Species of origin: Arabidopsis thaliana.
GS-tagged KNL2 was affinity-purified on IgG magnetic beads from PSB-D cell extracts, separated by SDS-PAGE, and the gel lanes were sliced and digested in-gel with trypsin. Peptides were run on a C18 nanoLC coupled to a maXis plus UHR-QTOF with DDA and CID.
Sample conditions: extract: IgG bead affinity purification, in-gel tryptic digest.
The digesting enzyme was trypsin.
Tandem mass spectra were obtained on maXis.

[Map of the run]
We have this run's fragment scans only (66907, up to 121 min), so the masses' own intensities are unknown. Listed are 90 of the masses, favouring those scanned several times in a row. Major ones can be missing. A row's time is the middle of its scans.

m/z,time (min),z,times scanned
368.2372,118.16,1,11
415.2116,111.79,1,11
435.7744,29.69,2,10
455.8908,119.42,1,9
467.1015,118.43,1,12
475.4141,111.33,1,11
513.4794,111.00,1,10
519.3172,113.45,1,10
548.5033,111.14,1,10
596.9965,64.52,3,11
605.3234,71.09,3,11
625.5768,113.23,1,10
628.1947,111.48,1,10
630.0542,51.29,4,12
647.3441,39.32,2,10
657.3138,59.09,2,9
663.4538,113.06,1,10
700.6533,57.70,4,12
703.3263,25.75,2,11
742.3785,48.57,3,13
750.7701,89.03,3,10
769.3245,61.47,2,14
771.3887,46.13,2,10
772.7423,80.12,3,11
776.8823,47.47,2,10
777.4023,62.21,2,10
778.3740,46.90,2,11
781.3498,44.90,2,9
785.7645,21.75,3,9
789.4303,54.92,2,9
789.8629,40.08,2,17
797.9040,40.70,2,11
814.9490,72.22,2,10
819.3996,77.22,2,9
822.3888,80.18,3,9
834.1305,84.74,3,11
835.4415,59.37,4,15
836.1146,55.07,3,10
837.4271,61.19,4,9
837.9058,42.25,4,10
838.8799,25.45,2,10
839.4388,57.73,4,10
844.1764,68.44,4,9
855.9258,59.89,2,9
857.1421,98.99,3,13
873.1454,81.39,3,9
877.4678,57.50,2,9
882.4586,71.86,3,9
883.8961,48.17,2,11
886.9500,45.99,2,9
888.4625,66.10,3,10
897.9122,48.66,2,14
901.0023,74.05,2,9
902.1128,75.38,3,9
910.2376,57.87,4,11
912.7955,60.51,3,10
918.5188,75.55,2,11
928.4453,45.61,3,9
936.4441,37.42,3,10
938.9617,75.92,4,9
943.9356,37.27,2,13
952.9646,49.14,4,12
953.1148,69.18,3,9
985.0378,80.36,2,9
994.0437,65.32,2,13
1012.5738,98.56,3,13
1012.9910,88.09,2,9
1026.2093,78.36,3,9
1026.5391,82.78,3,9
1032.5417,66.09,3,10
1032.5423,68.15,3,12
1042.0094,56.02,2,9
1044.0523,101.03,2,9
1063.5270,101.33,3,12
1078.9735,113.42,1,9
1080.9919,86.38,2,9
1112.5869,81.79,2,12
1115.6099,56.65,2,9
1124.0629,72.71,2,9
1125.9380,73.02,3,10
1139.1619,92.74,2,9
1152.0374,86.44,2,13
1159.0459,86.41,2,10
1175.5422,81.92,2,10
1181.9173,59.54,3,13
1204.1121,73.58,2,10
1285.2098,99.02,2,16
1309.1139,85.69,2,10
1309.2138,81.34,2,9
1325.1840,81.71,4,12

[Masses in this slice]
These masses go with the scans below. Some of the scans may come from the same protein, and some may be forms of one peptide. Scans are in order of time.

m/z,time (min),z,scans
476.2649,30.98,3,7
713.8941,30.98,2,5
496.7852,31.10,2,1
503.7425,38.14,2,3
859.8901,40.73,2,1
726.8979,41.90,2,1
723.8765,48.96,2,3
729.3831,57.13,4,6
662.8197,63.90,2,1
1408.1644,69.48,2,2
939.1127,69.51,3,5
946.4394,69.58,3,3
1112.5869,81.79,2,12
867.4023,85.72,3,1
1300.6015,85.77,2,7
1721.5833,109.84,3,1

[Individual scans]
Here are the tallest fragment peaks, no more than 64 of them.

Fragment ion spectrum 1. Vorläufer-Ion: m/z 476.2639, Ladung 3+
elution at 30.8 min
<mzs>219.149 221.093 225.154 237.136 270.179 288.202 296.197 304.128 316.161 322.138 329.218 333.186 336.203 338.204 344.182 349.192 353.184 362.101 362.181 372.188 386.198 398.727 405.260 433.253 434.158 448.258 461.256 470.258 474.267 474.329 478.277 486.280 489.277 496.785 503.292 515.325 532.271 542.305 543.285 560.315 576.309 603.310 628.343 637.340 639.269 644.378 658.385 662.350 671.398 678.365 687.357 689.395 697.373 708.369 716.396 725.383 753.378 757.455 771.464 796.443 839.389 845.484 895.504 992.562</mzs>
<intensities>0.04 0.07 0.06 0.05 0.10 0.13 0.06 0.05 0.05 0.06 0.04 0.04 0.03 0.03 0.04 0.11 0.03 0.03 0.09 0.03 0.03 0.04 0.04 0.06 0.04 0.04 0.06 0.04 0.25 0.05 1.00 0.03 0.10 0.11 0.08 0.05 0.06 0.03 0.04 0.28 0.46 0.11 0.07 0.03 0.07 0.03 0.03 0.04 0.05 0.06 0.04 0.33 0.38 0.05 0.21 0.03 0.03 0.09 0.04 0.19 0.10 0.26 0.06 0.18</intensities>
Ranking:
- YGTIPVVHGTGGLR (confidence 99%)
From: Starch synthase 1, chloroplastic/amyloplastic (SS1, Q9FNF2)
Fragment ions: 697.37 (y7), 560.32 (y6), 796.44 (y8), 992.56 (y10), 288.20 (y2), 349.19 (y7^2), 496.79 (y10^2), 503.29 (y5), 221.09 (b2), 895.50 (y9), 296.20 (int. PVV), 532.27 (b5), 433.25 (int. PVVH), 322.14 (b3), 304.13 (b3-H2O), 398.73 (y8^2), 470.26 (prec-H2O^3), 543.29 (y6-NH3), 448.26 (y9^2), 542.31 (y6-H2O), 336.20 (int. VVH)

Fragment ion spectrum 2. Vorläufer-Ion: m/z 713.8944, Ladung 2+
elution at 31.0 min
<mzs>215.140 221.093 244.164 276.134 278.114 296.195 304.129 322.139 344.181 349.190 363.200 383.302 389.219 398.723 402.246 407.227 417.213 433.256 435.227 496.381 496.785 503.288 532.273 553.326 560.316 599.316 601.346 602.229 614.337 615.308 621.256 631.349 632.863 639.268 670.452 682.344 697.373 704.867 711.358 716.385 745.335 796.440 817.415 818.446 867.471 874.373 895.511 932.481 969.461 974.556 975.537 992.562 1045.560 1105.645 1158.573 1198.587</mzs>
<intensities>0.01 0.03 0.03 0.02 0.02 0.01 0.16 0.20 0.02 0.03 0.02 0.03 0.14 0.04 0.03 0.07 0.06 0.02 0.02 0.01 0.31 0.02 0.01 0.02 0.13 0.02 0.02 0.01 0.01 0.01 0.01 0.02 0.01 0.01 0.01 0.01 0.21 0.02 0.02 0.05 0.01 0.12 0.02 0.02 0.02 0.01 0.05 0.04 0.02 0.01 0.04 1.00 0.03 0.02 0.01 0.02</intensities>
The same neutral mass as scan 1, in a different charge state and at about the same time. The peaks in common include that scan's y6, y7, y7^2, y8, y8^2, y9, y10 and y10^2.
Ranking:
- YGTIPVVHGTGGLR (confidence 99%)
From: Starch synthase 1, chloroplastic/amyloplastic (SS1, Q9FNF2)
Fragment ions: 992.56 (y10), 496.79 (y10^2), 697.37 (y7), 322.14 (b3), 304.13 (b3-H2O), 560.32 (y6), 796.44 (y8), 407.23 (a4), 417.21 (b4-H2O), 895.51 (y9), 975.54 (y10-NH3), 398.72 (y8^2), 349.19 (y7^2), 402.25 (y4), 221.09 (b2), 553.33 (y11^2), 1105.65 (y11), 435.23 (b4), 503.29 (y5), 867.47 (b8), 631.35 (b6), 433.26 (int. PVVH), 215.14 (int. TI), 296.20 (int. PVV), 532.27 (b5), 974.56 (y10-H2O)

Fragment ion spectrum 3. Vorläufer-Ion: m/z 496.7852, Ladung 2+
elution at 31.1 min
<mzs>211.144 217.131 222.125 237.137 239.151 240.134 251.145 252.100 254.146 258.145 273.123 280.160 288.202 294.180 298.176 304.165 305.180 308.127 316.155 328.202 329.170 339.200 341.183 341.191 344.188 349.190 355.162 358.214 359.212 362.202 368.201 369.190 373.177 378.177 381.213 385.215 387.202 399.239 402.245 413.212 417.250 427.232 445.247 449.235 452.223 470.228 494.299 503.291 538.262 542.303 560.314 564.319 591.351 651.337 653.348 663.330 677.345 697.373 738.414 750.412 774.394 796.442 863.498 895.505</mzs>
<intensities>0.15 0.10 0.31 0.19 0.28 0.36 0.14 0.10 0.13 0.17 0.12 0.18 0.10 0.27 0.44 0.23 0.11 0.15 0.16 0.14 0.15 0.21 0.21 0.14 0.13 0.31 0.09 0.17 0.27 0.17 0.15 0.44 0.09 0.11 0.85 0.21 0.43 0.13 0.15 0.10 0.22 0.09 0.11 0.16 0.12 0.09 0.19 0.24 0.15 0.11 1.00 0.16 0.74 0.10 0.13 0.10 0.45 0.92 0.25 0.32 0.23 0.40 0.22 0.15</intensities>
Relative to scan 1, this peptide measures about 434.21 Da lighter. Recurring here: that scan's y2, y5, y6, y7, y7^2, y8 and y9.
Ranking:
- PVVHGTGGLR (confidence 99%)
From: Starch synthase 1, chloroplastic/amyloplastic (SS1, Q9FNF2)
Fragment ions: 560.31 (y6), 697.37 (y7), 796.44 (y8), 349.19 (y7^2), 503.29 (y5), 385.22 (y4-NH3), 402.25 (y4), 895.51 (y9), 542.30 (y6-H2O), 288.20 (y2)

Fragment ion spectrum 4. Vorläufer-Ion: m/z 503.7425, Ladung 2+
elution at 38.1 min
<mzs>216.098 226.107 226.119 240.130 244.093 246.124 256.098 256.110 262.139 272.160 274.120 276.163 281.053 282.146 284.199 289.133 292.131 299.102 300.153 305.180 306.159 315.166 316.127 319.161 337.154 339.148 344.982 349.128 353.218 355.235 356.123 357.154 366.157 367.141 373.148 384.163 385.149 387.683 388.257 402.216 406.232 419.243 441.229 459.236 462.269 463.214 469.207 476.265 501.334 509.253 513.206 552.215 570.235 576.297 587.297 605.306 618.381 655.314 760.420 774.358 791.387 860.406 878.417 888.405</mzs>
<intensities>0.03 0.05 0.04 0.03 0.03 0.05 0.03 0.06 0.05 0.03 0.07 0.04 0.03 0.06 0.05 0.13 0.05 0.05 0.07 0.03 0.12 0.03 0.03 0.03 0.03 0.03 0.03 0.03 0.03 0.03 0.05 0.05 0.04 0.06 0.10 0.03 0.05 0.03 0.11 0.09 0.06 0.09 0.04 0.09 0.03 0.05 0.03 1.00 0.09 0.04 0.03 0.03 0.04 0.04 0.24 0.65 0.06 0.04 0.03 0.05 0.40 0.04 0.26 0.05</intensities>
Ranking:
- QSWEGLMR (confidence 99%)
From: Starch synthase 1, chloroplastic/amyloplastic (SS1, Q9FNF2)
Fragment ions: 476.27 (y4), 605.31 (y5), 791.39 (y6), 878.42 (y7), 587.30 (y5-H2O), 289.13 (y2-NH3), 306.16 (y2), 373.15 (int. WEG), 459.24 (y4-NH3), 419.24 (y3), 402.22 (y3-NH3), 274.12 (int. SW), 300.15 (int. EGL), 282.15 (int. EGL-H2O), 256.11 (int. SW-H2O), 246.12 (int. SW-CO), 774.36 (y6-NH3), 385.15 (b3-NH3), 860.41 (y7-H2O), 570.24 (b5-H2O), 387.68 (y6-NH3^2), 316.13 (int. WE), 216.10 (b2), 513.21 (b4-H2O), 384.16 (b3-H2O)

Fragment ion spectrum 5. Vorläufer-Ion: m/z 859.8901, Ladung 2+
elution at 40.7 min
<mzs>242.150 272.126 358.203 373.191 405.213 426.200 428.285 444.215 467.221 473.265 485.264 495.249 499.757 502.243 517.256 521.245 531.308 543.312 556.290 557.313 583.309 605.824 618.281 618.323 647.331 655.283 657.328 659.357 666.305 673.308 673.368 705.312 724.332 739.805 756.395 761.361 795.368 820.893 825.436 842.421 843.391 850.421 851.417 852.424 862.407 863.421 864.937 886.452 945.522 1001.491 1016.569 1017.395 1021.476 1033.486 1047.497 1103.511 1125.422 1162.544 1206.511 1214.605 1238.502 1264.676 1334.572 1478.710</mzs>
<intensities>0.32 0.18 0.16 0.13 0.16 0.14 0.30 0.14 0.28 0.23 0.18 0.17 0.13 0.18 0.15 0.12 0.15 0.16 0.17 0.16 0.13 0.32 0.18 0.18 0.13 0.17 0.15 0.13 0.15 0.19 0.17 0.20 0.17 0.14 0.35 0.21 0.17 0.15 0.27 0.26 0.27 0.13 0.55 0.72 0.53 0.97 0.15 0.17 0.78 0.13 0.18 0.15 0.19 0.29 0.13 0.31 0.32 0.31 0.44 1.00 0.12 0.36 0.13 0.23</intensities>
Ranking:
- EAALQC(cam)C(cam)DEVDPLAK (confidence 90%)
From: Bifunctional 3-dehydroquinate dehydratase/shikimate dehydrogenase, chloroplastic (EMB3004, Q9SQT8)
Fragment ions: 1206.51 (y10), 428.29 (y4), 272.13 (b3), 886.45 (y8), 724.33 (y12^2), 795.37 (y14^2), 655.28 (b6-H2O), 543.31 (y5), 1334.57 (y11)

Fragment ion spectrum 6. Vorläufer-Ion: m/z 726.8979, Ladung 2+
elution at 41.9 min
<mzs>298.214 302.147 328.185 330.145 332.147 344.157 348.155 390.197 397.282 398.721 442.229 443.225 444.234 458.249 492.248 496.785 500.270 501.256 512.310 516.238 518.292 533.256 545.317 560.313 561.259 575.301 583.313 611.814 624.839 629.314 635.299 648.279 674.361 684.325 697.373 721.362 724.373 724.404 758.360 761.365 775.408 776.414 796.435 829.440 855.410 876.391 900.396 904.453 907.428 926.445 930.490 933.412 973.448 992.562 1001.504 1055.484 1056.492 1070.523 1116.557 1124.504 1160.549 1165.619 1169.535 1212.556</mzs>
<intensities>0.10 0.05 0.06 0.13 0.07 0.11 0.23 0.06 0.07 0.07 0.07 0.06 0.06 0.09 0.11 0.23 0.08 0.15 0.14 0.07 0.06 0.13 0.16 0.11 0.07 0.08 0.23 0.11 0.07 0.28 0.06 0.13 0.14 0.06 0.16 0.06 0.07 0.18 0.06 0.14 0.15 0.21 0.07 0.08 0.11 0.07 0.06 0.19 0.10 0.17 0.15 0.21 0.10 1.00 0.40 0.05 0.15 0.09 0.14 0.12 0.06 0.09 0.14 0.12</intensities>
Ranking:
- (+26)-YGTIPVVHGTGGLR (confidence 35%)
- another sequence or form (confidence 65%)
From: Starch synthase 1, chloroplastic/amyloplastic (SS1, Q9FNF2), if the peptide is right
Fragment ions: 992.56 (y10), 348.16 (b3), 496.79 (y10^2), 697.37 (y7), 330.15 (b3-H2O), 560.31 (y6), 398.72 (y8^2), 796.44 (y8), 443.23 (b4-H2O)

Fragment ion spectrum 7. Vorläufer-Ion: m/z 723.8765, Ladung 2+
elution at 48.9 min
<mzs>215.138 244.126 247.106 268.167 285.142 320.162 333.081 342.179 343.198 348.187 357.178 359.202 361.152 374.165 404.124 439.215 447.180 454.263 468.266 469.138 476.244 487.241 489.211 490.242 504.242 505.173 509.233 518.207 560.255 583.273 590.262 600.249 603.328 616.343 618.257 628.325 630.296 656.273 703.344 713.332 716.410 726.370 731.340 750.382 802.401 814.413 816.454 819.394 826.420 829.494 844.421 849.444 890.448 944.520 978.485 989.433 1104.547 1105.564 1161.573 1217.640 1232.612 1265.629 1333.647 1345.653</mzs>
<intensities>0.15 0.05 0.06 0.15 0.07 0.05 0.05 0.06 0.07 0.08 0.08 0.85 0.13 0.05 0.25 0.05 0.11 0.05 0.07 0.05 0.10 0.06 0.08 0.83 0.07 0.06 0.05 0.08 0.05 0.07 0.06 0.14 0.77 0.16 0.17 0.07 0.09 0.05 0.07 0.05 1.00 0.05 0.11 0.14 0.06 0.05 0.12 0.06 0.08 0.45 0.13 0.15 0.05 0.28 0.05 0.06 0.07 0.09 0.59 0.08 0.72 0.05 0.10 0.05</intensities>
Ranking:
- ITAGC(cam)DILLMPSR (confidence 99%)
From: Starch synthase 1, chloroplastic/amyloplastic (SS1, Q9FNF2)
Fragment ions: 716.41 (y6), 359.20 (y3), 490.24 (y4), 603.33 (y5), 1232.61 (y11), 1161.57 (y10), 829.49 (y7), 944.52 (y8), 404.12 (int. AGC(cam)D), 618.26 (b6), 215.14 (b2), 268.17 (b3-H2O), 600.25 (b6-H2O), 844.42 (b8), 731.34 (b7), 1333.65 (y12), 826.42 (b8-H2O), 343.20 (b4), 1104.55 (y9), 703.34 (a7), 590.26 (a6), 342.18 (y3-NH3), 713.33 (b7-H2O)

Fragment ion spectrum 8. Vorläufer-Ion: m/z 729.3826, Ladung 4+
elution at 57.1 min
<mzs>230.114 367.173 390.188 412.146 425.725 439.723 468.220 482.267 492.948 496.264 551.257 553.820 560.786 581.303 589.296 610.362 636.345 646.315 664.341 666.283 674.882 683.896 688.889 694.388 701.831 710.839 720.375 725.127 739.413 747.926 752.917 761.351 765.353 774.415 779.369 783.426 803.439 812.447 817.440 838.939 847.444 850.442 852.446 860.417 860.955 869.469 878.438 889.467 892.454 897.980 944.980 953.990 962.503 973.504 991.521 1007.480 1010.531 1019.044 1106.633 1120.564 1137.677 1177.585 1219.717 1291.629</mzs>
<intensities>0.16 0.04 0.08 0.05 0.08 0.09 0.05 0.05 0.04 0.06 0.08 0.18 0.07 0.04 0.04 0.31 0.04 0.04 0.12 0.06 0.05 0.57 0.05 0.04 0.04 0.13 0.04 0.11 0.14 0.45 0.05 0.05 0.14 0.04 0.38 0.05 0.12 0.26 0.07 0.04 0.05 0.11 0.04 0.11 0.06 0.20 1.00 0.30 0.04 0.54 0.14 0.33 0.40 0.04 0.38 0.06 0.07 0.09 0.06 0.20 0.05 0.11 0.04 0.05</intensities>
Ranking: unassigned

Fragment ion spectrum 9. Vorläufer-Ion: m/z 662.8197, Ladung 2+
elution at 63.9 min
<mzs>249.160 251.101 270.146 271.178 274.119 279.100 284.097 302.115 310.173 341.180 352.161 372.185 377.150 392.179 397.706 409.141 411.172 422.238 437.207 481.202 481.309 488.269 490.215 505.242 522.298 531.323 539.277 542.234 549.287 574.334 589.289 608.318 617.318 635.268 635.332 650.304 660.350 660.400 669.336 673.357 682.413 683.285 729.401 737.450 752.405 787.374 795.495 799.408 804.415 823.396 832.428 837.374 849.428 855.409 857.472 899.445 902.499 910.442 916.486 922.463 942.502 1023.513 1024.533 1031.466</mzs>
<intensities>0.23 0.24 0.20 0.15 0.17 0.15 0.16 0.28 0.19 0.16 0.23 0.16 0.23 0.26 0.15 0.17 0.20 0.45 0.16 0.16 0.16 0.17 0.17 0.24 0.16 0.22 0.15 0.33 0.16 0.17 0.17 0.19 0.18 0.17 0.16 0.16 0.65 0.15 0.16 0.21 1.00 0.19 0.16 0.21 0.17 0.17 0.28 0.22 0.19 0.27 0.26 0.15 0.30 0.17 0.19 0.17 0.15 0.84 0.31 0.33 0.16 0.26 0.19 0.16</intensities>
Ranking:
- DWLSTNWAGFK (confidence 99%)
From: a variant or close relative of 2-oxoglutarate dehydrogenase, mitochondrial (AT9943_LOCUS23167, A0A7G2FPY4)
Fragment ions: 910.44 (y8), 422.24 (y4), 302.12 (b2), 823.40 (y7), 1023.51 (y9), 608.32 (y5), 274.12 (a2), 284.10 (b2-H2O), 1031.47 (b9)

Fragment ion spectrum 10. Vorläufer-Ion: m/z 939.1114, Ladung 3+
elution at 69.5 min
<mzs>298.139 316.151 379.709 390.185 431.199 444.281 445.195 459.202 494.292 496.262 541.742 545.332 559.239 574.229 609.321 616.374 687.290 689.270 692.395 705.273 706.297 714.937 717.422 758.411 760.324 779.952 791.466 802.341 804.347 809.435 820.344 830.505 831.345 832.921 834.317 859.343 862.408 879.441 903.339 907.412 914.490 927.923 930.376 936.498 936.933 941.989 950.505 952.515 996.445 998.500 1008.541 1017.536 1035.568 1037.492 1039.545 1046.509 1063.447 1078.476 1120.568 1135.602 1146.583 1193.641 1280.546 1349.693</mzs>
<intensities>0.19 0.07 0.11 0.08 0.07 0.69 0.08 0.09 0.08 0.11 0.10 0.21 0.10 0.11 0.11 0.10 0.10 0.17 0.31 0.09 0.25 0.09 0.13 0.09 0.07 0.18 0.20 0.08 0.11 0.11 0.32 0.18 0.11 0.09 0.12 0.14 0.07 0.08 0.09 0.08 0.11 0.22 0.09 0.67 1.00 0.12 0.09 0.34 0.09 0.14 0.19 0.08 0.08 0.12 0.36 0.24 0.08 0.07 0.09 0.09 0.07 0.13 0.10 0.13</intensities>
Ranking:
- DTVENFNPYAEGGAGTGTGWVFTPLSK (confidence 90%)
From: Starch synthase 1, chloroplastic/amyloplastic (SS1, Q9FNF2)
Fragment ions: 444.28 (y4), 820.34 (b7), 692.40 (y6), 706.30 (b6), 1046.51 (y21-H2O^2), 545.33 (y5), 791.47 (y7), 298.14 (b3-H2O), 689.27 (b6-NH3), 998.50 (y20^2), 559.24 (b5), 1280.55 (b11), 832.92 (y17^2), 1135.60 (y10), 445.20 (b4), 802.34 (b7-H2O), 1017.54 (y9-NH3), 1063.45 (b9-NH3), 316.15 (b3)

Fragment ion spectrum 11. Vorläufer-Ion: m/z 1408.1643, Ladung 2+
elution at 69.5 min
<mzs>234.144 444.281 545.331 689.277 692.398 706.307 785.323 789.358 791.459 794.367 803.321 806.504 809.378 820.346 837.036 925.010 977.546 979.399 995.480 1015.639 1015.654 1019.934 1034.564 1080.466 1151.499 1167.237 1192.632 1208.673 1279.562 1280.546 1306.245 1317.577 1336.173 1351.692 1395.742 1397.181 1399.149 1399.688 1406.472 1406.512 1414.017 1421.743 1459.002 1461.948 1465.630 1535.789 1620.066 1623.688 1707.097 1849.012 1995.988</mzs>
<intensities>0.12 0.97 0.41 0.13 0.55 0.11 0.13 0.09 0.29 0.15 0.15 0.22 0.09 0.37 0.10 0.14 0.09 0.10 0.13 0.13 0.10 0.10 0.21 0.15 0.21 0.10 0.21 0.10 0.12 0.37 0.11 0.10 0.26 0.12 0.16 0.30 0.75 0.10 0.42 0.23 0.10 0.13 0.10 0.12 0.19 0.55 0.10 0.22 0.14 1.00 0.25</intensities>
Same neutral mass as scan 10, at another charge and at about the same time. Recurring here: that scan's b6, b7, b11, y4, y5, y6 and y7.
Ranking:
- DTVENFNPYAEGGAGTGTGWVFTPLSK (confidence 99%)
From: Starch synthase 1, chloroplastic/amyloplastic (SS1, Q9FNF2)
Fragment ions: 444.28 (y4), 1399.15 (prec-H2O^2), 692.40 (y6), 1535.79 (y16), 545.33 (y5), 820.35 (b7), 1280.55 (b11), 791.46 (y7), 1995.99 (y20), 1623.69 (b16), 1192.63 (y11), 1034.56 (y9), 1151.50 (b10), 1465.63 (b14), 803.32 (b7-NH3), 1080.47 (b9), 689.28 (b6-NH3), 1421.74 (y14), 234.14 (y2), 706.31 (b6), 977.55 (y8)

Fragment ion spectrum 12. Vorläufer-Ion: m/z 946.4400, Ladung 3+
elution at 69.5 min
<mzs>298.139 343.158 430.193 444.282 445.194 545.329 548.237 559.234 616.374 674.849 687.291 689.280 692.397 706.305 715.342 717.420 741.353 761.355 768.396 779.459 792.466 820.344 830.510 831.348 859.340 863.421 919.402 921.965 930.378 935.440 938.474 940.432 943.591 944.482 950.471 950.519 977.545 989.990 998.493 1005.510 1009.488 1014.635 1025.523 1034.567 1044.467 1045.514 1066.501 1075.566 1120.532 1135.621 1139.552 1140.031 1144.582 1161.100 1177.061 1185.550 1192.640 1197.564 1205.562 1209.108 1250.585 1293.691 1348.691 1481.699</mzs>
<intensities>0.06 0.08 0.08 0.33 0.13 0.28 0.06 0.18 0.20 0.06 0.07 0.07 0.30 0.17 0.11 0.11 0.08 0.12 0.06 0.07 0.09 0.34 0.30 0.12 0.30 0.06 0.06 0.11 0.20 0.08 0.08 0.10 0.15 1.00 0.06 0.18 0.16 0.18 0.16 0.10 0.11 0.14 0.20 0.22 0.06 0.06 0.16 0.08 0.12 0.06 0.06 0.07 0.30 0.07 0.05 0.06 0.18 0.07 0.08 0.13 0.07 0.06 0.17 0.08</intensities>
Relative to scan 11, the neutral mass is about 21.98 Da heavier. Shared peaks include scan 11's b6, b7, y4, y5, y6, y8, y9 and y11.
Ranking:
- DTVENFNPYAEGGAGTGTGWVFTPLSK with a sodium ion in place of a proton (+21.982 Da) (unlocalised) (confidence 90%)
From: Starch synthase 1, chloroplastic/amyloplastic (SS1, Q9FNF2)
Fragment ions: 820.34 (b7), 444.28 (y4), 692.40 (y6), 545.33 (y5), 1034.57 (y9), 1192.64 (y11), 559.23 (b5), 706.31 (b6), 1066.50 (y21^2), 977.55 (y8), 445.19 (b4), 1009.49 (y20^2), 940.43 (prec-H2O^3), 1140.03 (y22^2), 689.28 (b6-NH3), 768.40 (y16^2), 298.14 (b3-H2O), 1293.69 (y12), 1135.62 (y10)

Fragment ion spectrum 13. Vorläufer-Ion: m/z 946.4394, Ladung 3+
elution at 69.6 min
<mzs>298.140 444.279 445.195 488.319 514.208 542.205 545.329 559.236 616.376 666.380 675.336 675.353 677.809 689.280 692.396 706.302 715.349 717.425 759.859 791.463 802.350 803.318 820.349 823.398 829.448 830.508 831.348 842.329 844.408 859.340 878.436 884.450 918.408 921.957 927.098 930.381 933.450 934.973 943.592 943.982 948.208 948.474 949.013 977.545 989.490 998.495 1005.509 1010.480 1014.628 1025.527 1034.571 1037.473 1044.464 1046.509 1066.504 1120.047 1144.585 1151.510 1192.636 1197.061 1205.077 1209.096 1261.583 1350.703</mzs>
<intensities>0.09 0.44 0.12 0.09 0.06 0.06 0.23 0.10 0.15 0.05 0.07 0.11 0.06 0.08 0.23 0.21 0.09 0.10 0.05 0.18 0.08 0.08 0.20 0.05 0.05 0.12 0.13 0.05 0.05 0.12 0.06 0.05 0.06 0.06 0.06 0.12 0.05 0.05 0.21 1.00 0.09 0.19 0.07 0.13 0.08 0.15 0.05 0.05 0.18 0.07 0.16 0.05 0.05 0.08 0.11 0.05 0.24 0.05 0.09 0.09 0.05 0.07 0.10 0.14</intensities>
The same precursor as scan 12 and at about the same time. The peaks in common include scan 12's b7, y4, y5, y6, y8, y9, y11 and y21^2.
Ranking:
- DTVENFNPYAEGGAGTGTGWVFTPLSK with a sodium ion in place of a proton (+21.982 Da); the site is not settled (confidence 90%)
From: Starch synthase 1, chloroplastic/amyloplastic (SS1, Q9FNF2)
Fragment ions: 444.28 (y4), 692.40 (y6), 545.33 (y5), 706.30 (b6), 820.35 (b7), 791.46 (y7), 1034.57 (y9), 1350.70 (y13), 977.55 (y8), 445.20 (b4), 1066.50 (y21^2), 1261.58 (y24^2), 559.24 (b5), 1197.06 (y23^2), 1192.64 (y11), 298.14 (b3-H2O), 803.32 (b7-NH3), 689.28 (b6-NH3), 542.21 (b5-NH3), 1151.51 (b10)

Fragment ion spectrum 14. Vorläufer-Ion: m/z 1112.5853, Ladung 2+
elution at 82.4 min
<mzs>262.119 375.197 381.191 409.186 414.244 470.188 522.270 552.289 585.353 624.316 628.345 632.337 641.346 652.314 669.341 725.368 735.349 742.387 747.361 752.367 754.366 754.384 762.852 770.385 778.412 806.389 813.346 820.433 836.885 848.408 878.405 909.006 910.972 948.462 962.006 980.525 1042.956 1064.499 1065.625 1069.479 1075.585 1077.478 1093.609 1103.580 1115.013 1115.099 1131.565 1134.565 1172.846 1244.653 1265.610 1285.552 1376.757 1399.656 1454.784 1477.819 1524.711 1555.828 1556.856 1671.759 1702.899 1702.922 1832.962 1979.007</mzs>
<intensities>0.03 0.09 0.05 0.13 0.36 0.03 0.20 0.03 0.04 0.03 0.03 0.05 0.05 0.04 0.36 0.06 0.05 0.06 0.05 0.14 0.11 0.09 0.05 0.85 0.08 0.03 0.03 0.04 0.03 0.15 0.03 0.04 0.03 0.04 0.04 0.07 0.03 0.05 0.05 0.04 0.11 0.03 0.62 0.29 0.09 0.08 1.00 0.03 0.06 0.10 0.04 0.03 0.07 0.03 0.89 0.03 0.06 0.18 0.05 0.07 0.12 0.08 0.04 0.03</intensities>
Ranking: none found

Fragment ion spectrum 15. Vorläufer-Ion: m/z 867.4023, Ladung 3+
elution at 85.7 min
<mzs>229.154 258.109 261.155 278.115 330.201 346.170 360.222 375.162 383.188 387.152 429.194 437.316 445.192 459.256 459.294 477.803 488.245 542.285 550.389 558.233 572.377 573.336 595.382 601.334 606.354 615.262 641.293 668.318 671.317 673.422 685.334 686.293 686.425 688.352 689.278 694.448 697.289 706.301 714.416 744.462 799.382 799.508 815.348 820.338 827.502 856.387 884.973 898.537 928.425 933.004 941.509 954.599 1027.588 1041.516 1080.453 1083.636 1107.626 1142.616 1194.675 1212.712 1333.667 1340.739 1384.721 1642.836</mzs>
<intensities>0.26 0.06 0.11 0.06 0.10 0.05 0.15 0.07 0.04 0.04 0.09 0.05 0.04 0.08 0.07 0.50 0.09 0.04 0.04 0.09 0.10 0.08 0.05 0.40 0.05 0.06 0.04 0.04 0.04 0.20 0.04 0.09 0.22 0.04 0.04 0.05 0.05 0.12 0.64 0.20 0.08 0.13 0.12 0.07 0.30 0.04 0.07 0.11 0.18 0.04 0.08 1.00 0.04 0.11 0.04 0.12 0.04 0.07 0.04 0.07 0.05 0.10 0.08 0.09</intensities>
Compared with scan 10, the neutral mass is about 215.13 Da lighter. Recurring here: that scan's b4, b6 and b7. Moved by the same mass: that scan's y4 to 229.15 (y2 here), y5 to 330.20 (y3 here).
Ranking:
- DTVENFNPYAEGGAGTGTGWVFTPL (confidence 90%)
From: Starch synthase 1, chloroplastic/amyloplastic (SS1, Q9FNF2)
Fragment ions: 229.15 (y2), 706.30 (b6), 330.20 (y3), 459.26 (y4-H2O), 820.34 (b7), 689.28 (b6-NH3), 1080.45 (b9), 445.19 (b4)

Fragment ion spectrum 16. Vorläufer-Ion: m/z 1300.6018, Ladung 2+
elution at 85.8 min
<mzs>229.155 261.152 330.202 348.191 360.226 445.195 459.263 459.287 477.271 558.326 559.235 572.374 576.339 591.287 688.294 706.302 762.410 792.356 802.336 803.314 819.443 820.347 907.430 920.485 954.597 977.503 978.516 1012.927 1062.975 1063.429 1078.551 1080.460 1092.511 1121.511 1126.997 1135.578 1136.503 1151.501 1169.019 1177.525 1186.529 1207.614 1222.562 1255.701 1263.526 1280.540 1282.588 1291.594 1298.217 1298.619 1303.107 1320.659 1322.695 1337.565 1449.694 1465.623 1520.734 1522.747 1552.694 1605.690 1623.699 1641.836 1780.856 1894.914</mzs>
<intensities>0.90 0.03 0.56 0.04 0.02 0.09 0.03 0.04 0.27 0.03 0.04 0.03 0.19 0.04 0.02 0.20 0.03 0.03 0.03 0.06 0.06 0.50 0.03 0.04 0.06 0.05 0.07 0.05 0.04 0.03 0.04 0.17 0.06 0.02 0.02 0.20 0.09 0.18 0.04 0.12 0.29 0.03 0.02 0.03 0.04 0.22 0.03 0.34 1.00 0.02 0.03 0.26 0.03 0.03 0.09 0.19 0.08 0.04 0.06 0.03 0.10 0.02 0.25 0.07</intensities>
The same neutral mass as scan 15, in a different charge state and at about the same time. Recurring here: that scan's b4, b6, b7, b9, y2 and y3.
Ranking:
- DTVENFNPYAEGGAGTGTGWVFTPL (confidence 99%)
From: Starch synthase 1, chloroplastic/amyloplastic (SS1, Q9FNF2)
Fragment ions: 229.16 (y2), 330.20 (y3), 820.35 (b7), 1291.59 (prec-H2O^2), 477.27 (y4), 1320.66 (y14), 1780.86 (y18), 1280.54 (b11), 1135.58 (y11), 706.30 (b6), 576.34 (y5), 1465.62 (b14), 1151.50 (b10), 1080.46 (b9), 1623.70 (b16), 445.20 (b4), 1449.69 (y15), 1520.73 (y16), 1894.91 (y19), 803.31 (b7-NH3), 819.44 (y7), 977.50 (y9), 1263.53 (b11-NH3), 559.24 (b5), 1078.55 (y10), 348.19 (int. VFT), 920.49 (y8), 558.33 (y5-H2O), 762.41 (y6), 459.26 (y4-H2O), 1605.69 (b16-H2O), 792.36 (a7), 1063.43 (b9-NH3), 1337.57 (b12), 802.34 (b7-H2O), 688.29 (b6-H2O)

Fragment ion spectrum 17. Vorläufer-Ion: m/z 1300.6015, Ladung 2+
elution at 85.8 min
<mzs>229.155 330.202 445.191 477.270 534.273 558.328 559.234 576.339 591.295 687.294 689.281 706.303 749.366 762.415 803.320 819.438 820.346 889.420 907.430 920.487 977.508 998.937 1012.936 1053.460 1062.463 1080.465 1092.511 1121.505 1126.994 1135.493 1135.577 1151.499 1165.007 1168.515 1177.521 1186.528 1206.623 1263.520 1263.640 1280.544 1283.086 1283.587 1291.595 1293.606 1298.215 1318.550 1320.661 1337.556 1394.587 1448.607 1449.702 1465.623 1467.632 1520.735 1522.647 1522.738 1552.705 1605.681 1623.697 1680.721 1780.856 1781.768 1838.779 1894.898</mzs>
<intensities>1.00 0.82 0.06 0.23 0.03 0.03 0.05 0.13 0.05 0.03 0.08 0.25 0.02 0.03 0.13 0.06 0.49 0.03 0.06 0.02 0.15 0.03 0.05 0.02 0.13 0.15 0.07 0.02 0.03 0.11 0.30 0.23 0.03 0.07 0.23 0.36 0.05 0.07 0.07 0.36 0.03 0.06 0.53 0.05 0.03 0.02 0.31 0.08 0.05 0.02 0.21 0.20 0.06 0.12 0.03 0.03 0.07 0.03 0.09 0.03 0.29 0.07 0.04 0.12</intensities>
The same precursor as scan 16 and at about the same time. The peaks in common include scan 16's y8, y9, y11, y14, y15, y16, y18 and y19.
Ranking:
- DTVENFNPYAEGGAGTGTGWVFTPL (confidence 99%)
From: Starch synthase 1, chloroplastic/amyloplastic (SS1, Q9FNF2)
Fragment ions: 229.16 (y2), 330.20 (y3), 1291.60 (prec-H2O^2), 820.35 (b7), 1280.54 (b11), 1320.66 (y14), 1135.58 (y11), 1780.86 (y18), 706.30 (b6), 477.27 (y4), 1151.50 (b10), 1449.70 (y15), 1465.62 (b14), 977.51 (y9), 1080.47 (b9), 1062.46 (b9-H2O), 803.32 (b7-NH3), 576.34 (y5), 1520.74 (y16), 1894.90 (y19), 1623.70 (b16), 1337.56 (b12), 689.28 (b6-NH3), 1263.52 (b11-NH3), 1781.77 (b18), 1263.64 (y13), 445.19 (b4), 819.44 (y7), 1206.62 (y12), 559.23 (b5), 1394.59 (b13), 1838.78 (b19), 762.42 (y6), 1605.68 (b16-H2O), 1522.65 (b15), 1680.72 (b17), 558.33 (y5-H2O), 534.27 (int. WVFT), 920.49 (y8), 1448.61 (b14-NH3)

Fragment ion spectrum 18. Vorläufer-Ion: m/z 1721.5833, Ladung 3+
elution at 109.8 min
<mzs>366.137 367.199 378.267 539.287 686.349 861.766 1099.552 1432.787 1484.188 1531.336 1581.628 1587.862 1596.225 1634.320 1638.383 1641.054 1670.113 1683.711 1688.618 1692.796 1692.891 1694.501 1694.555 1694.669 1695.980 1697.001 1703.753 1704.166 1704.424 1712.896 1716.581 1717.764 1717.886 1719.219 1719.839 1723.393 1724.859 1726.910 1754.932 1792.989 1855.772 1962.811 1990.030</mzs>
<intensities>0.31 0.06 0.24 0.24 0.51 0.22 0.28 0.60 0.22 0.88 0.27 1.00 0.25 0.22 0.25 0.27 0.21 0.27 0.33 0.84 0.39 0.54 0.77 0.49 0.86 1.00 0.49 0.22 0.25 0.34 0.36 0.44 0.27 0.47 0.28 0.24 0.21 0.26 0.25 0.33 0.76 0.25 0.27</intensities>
Ranking: unidentified

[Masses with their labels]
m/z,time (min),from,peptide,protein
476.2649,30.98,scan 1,YGTIPVVHGTGGLR,SS1
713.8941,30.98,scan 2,YGTIPVVHGTGGLR,SS1
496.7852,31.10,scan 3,PVVHGTGGLR,SS1
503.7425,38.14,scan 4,QSWEGLMR,SS1
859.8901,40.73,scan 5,EAALQC(cam)C(cam)DEVDPLAK,EMB3004
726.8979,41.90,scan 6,(+26)-YGTIPVVHGTGGLR (only a guess),"SS1, if the peptide is right"
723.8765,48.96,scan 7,ITAGC(cam)DILLMPSR,SS1
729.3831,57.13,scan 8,no label,-
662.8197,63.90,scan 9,DWLSTNWAGFK,"a variant or close relative of 2-oxoglutarate dehydrogenase, mitochondrial (A0A7G2FPY4)"
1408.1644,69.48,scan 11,DTVENFNPYAEGGAGTGTGWVFTPLSK,SS1
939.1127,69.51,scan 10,DTVENFNPYAEGGAGTGTGWVFTPLSK,SS1
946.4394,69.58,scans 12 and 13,DTVENFNPYAEGGAGTGTGWVFTPLSK with a sodium ion in place of a proton (+21.982 Da); the site is not settled,SS1
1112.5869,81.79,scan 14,no label,-
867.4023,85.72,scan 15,DTVENFNPYAEGGAGTGTGWVFTPL,SS1
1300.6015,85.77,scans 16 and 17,DTVENFNPYAEGGAGTGTGWVFTPL,SS1
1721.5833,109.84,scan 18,no label,-

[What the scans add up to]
- Scans 1, 2, 3, 4, 7, 10, 11, 12, 13, 15, 16 and 17: 6 peptides of Starch synthase 1, chloroplastic/amyloplastic (SS1, Q9FNF2). These scans cover residues 529-541, 555-595 and 614-621 of its 652 residues. Scan 6 may belong here too.